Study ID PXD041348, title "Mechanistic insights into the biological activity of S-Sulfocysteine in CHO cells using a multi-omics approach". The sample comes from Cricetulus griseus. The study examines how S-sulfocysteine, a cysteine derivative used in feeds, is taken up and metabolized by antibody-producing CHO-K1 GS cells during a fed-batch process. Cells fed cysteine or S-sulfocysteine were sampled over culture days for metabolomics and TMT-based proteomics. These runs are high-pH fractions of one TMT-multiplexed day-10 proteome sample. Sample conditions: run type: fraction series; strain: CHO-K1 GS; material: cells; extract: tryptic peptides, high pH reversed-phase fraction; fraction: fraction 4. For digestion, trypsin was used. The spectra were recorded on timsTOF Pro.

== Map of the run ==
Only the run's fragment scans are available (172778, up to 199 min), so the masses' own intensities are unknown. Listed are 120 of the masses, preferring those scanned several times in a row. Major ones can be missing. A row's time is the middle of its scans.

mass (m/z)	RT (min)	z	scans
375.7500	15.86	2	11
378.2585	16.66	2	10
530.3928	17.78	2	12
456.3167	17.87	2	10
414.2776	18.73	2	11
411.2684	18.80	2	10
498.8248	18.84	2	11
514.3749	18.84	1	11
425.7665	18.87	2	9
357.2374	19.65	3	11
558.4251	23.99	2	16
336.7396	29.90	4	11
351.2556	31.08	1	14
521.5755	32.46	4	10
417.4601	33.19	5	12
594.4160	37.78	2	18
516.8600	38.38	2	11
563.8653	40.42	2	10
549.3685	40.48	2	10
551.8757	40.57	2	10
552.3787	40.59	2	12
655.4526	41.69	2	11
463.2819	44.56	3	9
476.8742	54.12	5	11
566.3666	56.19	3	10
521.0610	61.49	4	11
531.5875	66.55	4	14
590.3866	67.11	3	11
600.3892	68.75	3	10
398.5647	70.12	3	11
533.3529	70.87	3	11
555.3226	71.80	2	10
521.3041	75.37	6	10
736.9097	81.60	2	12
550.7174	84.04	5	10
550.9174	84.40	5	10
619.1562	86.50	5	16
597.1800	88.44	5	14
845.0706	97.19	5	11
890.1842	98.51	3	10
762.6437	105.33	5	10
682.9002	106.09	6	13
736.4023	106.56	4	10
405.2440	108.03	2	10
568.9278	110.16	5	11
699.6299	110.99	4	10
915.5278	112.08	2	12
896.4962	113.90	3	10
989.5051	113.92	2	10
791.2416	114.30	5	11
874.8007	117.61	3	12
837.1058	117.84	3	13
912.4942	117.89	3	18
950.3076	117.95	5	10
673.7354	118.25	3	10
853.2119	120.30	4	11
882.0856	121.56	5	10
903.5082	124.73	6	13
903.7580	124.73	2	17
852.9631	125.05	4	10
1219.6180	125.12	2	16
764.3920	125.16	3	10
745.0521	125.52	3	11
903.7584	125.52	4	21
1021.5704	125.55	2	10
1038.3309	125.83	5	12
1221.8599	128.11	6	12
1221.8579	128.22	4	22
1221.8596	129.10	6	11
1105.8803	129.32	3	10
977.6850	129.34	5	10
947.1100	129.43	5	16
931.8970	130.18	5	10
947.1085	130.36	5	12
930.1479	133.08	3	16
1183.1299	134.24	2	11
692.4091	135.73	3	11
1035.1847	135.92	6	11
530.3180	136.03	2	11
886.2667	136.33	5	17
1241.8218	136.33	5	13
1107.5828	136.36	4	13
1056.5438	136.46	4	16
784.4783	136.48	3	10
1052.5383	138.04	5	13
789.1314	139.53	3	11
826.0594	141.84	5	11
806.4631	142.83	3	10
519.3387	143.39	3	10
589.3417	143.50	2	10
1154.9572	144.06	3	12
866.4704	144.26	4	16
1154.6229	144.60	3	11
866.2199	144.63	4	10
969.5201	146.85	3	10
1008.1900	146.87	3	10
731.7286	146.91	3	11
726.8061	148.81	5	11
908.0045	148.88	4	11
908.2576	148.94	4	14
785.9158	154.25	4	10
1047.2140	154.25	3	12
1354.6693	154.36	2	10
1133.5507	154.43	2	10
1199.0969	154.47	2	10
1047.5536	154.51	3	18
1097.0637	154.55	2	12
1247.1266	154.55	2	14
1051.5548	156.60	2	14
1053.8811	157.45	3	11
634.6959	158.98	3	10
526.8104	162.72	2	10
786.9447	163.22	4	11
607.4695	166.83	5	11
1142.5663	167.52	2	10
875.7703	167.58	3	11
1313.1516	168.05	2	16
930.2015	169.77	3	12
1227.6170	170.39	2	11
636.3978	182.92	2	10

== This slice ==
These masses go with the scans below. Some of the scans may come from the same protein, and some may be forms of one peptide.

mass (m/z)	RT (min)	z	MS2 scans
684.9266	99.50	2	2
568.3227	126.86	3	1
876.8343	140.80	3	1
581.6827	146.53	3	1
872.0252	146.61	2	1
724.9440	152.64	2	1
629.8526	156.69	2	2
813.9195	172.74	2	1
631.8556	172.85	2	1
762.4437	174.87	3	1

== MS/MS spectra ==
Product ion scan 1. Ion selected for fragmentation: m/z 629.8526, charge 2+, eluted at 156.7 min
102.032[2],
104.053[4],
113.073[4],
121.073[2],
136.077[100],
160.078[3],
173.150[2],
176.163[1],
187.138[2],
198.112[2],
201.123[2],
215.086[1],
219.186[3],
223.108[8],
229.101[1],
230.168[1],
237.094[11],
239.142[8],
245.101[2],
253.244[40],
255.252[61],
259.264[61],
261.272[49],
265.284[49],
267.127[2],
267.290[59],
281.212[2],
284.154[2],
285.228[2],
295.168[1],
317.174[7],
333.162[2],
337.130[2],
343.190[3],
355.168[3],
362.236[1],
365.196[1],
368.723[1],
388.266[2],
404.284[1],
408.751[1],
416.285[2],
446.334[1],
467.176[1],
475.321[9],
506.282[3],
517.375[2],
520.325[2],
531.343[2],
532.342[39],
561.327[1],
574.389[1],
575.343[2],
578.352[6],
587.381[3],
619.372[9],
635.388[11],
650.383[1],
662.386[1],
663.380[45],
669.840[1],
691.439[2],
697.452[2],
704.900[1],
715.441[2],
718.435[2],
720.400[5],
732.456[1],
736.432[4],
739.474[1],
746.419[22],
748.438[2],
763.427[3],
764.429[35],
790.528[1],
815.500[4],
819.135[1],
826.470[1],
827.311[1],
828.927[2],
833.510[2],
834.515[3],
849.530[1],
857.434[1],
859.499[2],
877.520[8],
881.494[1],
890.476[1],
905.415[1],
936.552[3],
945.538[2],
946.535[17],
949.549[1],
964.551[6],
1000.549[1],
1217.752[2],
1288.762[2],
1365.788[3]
Peak identities: 295.168 is y2 +YL | 362.236 is b1 +(tmtpro)-G | 475.321 is b2 +L | 532.342 is b3 +G | 663.380 is b4 +M | 764.429 is b5 +T | 877.520 is b6 +L | 964.551 is b7 +S | 746.419 is b5-H2O | 859.499 is b6-H2O | 946.535 is b7-H2O | 635.388 is a4 | 736.432 is a5 | 936.552 is a7 | 104.053 is imm. M | 136.077 is imm. Y
Best match: (tmtpro)-GLGMTLSYL
Confidence: almost certain, 99%
Source protein: NADH dehydrogenase [ubiquinone] iron-sulfur protein 8, mitochondrial (Ndufs8, A0A8C2N4P9)

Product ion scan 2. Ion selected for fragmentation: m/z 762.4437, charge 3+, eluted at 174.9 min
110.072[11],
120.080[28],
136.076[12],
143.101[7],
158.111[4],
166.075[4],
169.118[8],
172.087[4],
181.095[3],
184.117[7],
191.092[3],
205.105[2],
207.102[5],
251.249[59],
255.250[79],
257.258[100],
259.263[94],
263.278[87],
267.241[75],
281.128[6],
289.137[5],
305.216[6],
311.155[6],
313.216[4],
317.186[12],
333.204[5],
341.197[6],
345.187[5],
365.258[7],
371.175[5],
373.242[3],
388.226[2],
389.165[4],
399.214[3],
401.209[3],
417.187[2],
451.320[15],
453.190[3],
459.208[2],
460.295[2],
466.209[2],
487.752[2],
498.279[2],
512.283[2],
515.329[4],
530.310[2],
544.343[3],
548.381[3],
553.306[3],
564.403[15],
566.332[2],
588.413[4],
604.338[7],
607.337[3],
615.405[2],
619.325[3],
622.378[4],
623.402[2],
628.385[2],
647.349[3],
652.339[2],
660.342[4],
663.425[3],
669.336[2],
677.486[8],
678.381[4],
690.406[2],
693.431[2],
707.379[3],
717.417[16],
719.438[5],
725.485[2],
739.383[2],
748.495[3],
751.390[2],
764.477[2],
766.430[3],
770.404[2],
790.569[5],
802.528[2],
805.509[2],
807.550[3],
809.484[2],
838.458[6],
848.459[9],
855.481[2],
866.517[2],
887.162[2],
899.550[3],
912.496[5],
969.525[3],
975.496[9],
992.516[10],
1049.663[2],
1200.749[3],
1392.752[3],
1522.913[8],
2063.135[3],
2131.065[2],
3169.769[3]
Peak identities: 451.320 is y1 +K(tmtpro) | 564.403 is y2 +L | 677.486 is y3 +L | 790.569 is y4 +L | 1049.663 is y6 +QM | 719.438 is y10^2 | 604.338 is b3 +(tmtpro)-QNG | 717.417 is b4 +L | 848.459 is b5 +M | 992.516 is b7 +SG | 975.496 is b7-NH3 | 305.216 is tag ion
Best match: (tmtpro)-QNGLMSGLMQMLLLK(tmtpro)
Confidence: highly likely, 90%
Source protein: TraB domain containing (Trabd, G3I2V0)

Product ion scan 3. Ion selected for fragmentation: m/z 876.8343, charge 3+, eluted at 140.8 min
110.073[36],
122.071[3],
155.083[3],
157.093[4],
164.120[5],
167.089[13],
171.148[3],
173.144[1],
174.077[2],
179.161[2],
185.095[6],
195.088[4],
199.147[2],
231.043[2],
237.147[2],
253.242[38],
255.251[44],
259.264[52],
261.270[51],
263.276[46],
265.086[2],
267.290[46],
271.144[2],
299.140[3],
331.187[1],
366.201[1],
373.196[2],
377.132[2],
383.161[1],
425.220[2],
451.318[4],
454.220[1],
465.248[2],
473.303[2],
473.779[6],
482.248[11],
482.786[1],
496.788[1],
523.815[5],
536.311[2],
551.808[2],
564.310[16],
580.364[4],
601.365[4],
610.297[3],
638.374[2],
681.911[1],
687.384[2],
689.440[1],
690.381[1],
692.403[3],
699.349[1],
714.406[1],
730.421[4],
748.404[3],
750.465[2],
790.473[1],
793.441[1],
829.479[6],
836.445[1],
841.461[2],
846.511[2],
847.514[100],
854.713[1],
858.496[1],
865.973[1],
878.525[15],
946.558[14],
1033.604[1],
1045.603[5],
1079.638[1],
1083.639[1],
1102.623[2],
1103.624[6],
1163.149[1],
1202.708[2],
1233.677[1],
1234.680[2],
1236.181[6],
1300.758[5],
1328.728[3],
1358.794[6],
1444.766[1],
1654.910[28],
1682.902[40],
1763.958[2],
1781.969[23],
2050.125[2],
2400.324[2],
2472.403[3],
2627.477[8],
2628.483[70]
Peak identities: 451.318 is y1 +K(tmtpro) | 580.364 is y2 +E | 750.465 is y4 +GI | 847.514 is y5 +P | 1083.639 is y7 +HV | 1328.728 is y10 +GMG | 714.406 is y11^2 +V | 465.248 is b1 +(tmtpro)-C(cam) | 564.310 is b2 +V | 748.404 is b4 +PS | 1045.603 is b7 +VVV | 1102.623 is b8 +G | 1300.758 is b10 +VV | 1682.902 is b14 | 1781.969 is b15 +V | 1763.958 is b15-H2O | 536.311 is a2 | 1654.910 is a14 | 2628.483 is precursor | 110.073 is imm. H
Best match: (tmtpro)-C(cam)VPSVVVGVVGMGHVPGIEK(tmtpro)
Confidence: almost certain, 99%
Source protein: TraB domain containing (Trabd, G3I2V0)

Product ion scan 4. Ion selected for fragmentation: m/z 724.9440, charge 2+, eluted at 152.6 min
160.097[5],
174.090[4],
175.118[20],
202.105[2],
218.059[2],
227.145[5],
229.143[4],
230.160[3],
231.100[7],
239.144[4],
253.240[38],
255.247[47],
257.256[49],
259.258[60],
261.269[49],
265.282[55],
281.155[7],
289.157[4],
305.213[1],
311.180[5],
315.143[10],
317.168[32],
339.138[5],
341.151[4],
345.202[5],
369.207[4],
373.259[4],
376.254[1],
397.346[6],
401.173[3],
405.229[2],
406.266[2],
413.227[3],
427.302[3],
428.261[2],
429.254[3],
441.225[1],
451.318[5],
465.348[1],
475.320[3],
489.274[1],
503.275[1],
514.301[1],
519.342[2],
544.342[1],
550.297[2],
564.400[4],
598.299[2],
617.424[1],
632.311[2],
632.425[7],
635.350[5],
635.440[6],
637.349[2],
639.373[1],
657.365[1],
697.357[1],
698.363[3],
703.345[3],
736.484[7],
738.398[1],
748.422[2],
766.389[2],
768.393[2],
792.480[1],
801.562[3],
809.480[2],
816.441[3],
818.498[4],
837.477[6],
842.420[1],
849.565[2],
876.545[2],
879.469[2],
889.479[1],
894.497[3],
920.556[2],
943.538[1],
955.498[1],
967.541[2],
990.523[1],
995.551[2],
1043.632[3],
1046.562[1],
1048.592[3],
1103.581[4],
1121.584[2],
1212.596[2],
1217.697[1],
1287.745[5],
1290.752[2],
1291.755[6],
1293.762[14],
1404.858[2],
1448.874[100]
Peak identities: 175.118 is y1 +R | 519.342 is b2 +(tmtpro)-TL | 632.425 is b3 +L | 818.498 is b4 +W | 1048.592 is b6 +TE | 1448.874 is precursor | 305.213 is tag ion
Best match: (tmtpro)-TLLWTELIR
Confidence: highly likely, 90%
Source protein: NADH dehydrogenase [ubiquinone] iron-sulfur protein 8, mitochondrial (Ndufs8, A0A8C2N4P9)
Probable co-eluting peptide: (tmtpro)-FTNGLGTC(cam)GLLTALK(tmtpro) [z=3] - 451.318 is y1 | 564.400 is y2 | 635.440 is y3 | 736.484 is y4 | 837.477 is b5 | 849.565 is y5 | 894.497 is b6 | 1212.596 is b9

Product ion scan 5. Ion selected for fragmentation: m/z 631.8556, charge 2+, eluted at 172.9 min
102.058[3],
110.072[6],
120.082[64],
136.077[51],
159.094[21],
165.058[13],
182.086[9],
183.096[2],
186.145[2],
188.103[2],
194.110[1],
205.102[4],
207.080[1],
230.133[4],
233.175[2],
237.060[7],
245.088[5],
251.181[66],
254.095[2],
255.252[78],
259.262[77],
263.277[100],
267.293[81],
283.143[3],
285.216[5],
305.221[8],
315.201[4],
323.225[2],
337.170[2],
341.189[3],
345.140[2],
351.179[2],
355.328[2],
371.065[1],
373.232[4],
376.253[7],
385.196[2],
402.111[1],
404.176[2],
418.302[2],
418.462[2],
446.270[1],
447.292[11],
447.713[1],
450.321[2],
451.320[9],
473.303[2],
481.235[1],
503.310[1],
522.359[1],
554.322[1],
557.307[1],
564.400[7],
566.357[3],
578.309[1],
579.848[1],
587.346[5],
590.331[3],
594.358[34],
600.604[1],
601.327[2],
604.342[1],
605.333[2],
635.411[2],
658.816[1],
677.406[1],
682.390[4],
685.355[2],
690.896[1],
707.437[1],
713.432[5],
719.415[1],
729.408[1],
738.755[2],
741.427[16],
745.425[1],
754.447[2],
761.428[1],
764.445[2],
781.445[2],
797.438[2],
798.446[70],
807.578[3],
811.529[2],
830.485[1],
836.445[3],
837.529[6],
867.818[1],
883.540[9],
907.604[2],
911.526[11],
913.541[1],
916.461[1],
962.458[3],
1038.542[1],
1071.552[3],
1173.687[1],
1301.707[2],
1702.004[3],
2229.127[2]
Peak identities: 376.253 is b1 +(tmtpro)-A | 447.292 is b2 +A | 594.358 is b3 +F | 741.427 is b4 +F | 798.446 is b5 +G | 911.526 is b6 +L | 566.357 is a3 | 713.432 is a4 | 883.540 is a6 | 120.082 is imm. F | 136.077 is imm. Y
Best match: (tmtpro)-AAFFGLLGY
Confidence: highly likely, 95%
Source protein: TraB domain containing (Trabd, G3I2V0)

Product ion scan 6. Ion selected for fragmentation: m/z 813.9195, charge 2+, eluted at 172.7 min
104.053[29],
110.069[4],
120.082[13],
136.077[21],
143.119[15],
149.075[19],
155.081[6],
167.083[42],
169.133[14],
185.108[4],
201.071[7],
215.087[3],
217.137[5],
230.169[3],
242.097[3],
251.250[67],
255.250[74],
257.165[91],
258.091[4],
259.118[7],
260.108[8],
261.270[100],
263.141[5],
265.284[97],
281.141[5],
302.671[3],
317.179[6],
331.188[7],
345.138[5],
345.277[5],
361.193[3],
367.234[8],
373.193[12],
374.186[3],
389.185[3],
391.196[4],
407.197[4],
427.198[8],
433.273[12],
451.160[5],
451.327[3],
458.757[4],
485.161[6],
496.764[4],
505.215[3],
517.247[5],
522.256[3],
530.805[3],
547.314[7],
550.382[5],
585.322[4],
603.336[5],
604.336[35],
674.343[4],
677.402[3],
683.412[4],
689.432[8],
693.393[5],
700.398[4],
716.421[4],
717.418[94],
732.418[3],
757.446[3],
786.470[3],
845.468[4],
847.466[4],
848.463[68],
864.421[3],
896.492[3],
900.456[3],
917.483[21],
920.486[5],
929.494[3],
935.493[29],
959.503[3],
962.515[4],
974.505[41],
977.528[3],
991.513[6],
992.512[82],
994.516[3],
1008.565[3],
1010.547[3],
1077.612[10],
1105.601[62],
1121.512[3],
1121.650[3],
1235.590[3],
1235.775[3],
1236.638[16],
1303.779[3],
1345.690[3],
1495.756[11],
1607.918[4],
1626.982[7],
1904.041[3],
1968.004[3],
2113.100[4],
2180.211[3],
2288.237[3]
Relative to scan 2, this peptide measures about 658.48 Da lighter. The peaks in common include that scan's b3, b4, b5 and b7.
Peak identities: 263.141 is y2 +ML | 391.196 is y3 +Q | 433.273 is b1 +(tmtpro)-Q | 547.314 is b2 +N | 604.336 is b3 +G | 717.418 is b4 +L | 848.463 is b5 +M | 935.493 is b6 +S | 992.512 is b7 +G | 1105.601 is b8 +L | 1236.638 is b9 +M | 1495.756 is b11 +QM | 505.215 is y4-NH3 | 700.398 is b4-NH3 | 917.483 is b6-H2O | 974.505 is b7-H2O | 389.185 is int(GLMS) | 104.053 is imm. M
Best match: (tmtpro)-QNGLMSGLMQML
Confidence: almost certain, 99%
Source protein: TraB domain containing (Trabd, G3I2V0)

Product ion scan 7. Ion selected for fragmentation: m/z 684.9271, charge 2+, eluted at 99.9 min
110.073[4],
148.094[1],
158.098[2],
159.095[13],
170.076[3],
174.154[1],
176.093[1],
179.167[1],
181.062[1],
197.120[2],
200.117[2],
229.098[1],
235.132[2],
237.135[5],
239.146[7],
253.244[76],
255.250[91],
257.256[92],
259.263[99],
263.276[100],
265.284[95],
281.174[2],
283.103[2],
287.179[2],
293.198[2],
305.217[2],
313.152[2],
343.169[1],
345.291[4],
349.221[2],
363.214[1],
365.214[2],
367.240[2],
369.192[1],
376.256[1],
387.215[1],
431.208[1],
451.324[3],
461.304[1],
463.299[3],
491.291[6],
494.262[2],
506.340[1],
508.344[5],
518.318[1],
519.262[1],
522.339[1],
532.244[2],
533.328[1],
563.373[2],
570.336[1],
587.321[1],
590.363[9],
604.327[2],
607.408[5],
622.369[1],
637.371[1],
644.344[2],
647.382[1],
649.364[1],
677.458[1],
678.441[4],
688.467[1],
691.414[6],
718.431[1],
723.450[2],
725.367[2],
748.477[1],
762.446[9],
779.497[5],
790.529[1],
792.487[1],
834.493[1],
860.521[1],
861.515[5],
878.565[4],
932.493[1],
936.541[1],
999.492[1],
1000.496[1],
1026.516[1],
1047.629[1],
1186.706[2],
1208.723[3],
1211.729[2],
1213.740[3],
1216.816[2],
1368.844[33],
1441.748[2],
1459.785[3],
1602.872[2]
Peak identities: 451.324 is y1 +K(tmtpro) | 508.344 is y2 +G | 607.408 is y3 +V | 678.441 is y4 +A | 779.497 is y5 +T | 878.565 is y6 +V | 491.291 is b1 +(tmtpro)-W | 590.363 is b2 +V | 691.414 is b3 +T | 762.446 is b4 +A | 861.515 is b5 +V | 463.299 is a1 | 1368.844 is precursor | 305.217 is tag ion
Best match: (tmtpro)-WVTAVGK(tmtpro)
Confidence: highly likely, 90%
Source protein: Prostaglandin E synthase 2 (Ptges2, A0A8C2M156)

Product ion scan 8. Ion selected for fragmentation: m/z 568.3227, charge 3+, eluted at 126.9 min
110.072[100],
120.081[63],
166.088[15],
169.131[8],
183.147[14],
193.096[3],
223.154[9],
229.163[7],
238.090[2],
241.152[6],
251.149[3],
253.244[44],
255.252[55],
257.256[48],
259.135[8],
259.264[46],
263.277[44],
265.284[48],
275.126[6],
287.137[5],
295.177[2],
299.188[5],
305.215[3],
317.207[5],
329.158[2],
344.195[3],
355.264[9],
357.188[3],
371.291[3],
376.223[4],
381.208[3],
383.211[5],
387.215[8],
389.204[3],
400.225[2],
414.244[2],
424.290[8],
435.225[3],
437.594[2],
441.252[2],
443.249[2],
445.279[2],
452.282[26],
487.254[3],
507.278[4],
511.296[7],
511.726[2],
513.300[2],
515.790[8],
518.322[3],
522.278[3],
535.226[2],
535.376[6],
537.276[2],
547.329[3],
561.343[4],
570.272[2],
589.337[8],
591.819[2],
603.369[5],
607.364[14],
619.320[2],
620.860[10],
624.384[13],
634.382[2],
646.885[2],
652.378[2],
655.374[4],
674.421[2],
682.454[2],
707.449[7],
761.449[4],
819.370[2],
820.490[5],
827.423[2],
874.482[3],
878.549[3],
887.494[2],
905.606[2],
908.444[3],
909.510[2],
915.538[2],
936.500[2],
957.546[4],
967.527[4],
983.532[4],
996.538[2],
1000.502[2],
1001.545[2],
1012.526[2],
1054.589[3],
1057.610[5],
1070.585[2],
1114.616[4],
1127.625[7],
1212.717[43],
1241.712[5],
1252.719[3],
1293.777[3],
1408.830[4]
Peak identities: 166.088 is y1 +F | 1001.545 is y9 | 1114.616 is y10 +L | 452.282 is b1 +(tmtpro)-F | 589.337 is b2 +H | 295.177 is b2^2 | 874.482 is b5 +LGD | 515.790 is b6^2 +R | 1127.625 is b7 +P | 620.860 is b8^2 +I | 655.374 is y6-H2O | 983.532 is y9-H2O | 507.278 is b6-NH3^2 | 424.290 is a1 | 561.343 is a2 | 674.421 is a3 | 329.158 is int(GDR) | 110.072 is imm. H | 120.081 is imm. F | 305.215 is tag ion
Best match: (tmtpro)-FHLGDRPIPVTF
Confidence: about even, 55%
Other possibilities: none of these - about even, 45%
Source protein: TraB domain containing (Trabd, G3I2V0), if the peptide is right

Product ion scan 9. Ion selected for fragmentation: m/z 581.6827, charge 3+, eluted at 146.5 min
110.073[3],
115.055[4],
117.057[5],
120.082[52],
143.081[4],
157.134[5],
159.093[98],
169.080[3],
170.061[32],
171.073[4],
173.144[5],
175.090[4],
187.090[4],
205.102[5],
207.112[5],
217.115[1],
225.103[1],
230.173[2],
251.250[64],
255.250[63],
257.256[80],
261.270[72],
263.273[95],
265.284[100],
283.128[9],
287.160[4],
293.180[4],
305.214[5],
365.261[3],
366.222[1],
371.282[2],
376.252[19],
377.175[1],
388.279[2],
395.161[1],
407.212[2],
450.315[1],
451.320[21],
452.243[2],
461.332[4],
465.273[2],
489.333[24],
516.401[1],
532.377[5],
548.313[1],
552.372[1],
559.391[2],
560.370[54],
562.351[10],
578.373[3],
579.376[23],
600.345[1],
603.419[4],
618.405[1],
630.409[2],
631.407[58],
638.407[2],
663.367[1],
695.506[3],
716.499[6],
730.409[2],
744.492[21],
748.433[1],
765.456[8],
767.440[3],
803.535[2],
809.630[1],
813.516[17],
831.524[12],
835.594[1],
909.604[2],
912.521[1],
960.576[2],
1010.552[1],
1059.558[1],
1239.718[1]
Peak identities: 451.320 is y1 +K(tmtpro) | 579.376 is y2 +Q | 765.456 is y3 +W | 912.521 is y4 +F | 376.252 is b1 +(tmtpro)-A | 489.333 is b2 +I | 560.370 is b3 +A | 631.407 is b4 +A | 744.492 is b5 +L | 831.524 is b6 +S | 562.351 is y2-NH3 | 748.433 is y3-NH3 | 548.313 is y6-NH3^2 | 813.516 is b6-H2O | 960.576 is b7-H2O | 532.377 is a3 | 716.499 is a5 | 143.081 is int(AA) | 120.082 is imm. F | 159.093 is imm. W | 305.214 is tag ion
Best match: (tmtpro)-AIAALSFWQK(tmtpro)
Confidence: almost certain, 99%
Source protein: TraB domain containing (Trabd, G3I2V0)

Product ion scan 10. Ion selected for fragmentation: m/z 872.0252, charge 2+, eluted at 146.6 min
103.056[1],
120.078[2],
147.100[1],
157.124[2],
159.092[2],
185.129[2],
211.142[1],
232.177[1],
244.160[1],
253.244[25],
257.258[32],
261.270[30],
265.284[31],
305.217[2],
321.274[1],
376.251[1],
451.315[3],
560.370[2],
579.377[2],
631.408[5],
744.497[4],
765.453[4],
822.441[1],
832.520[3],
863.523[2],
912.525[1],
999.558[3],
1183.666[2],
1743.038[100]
Same neutral mass as scan 9, in a different charge state and at about the same time. The peaks in common include that scan's b1, b3, b4, b5, y1, y2, y3 and y4.
Peak identities: 451.315 is y1 +K(tmtpro) | 579.377 is y2 +Q | 765.453 is y3 +W | 912.525 is y4 +F | 999.558 is y5 +S | 1183.666 is y7 +AL | 376.251 is b1 +(tmtpro)-A | 560.370 is b3 +IA | 631.408 is b4 +A | 744.497 is b5 +L | 863.523 is precursor-NH3^2 | 1743.038 is precursor | 120.078 is imm. F | 159.092 is imm. W
Best match: (tmtpro)-AIAALSFWQK(tmtpro)
Confidence: highly likely, 90%
Source protein: TraB domain containing (Trabd, G3I2V0)

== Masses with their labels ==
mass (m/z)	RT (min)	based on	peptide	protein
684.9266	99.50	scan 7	(tmtpro)-WVTAVGK(tmtpro)	Ptges2
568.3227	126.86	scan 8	(tmtpro)-FHLGDRPIPVTF (uncertain)	Trabd, if the peptide is right
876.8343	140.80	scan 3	(tmtpro)-C(cam)VPSVVVGVVGMGHVPGIEK(tmtpro)	Trabd
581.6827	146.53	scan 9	(tmtpro)-AIAALSFWQK(tmtpro)	Trabd
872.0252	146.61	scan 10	(tmtpro)-AIAALSFWQK(tmtpro)	Trabd
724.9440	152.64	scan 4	(tmtpro)-TLLWTELIR	Ndufs8
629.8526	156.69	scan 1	(tmtpro)-GLGMTLSYL	Ndufs8
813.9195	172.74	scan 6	(tmtpro)-QNGLMSGLMQML	Trabd
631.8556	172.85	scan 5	(tmtpro)-AAFFGLLGY	Trabd
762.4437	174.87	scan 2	(tmtpro)-QNGLMSGLMQMLLLK(tmtpro)	Trabd

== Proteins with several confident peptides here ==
- Scans 1 and 4: 2 peptides of NADH dehydrogenase [ubiquinone] iron-sulfur protein 8, mitochondrial (Ndufs8, A0A8C2N4P9). These scans cover residues 58-75 of its 210 residues.
- Scans 2, 3, 5, 6, 9 and 10: 5 peptides of TraB domain containing (Trabd, G3I2V0). These scans cover residues 139-153, 199-208, 286-305 and 335-343 of its 376 residues. Scan 8 may belong here too.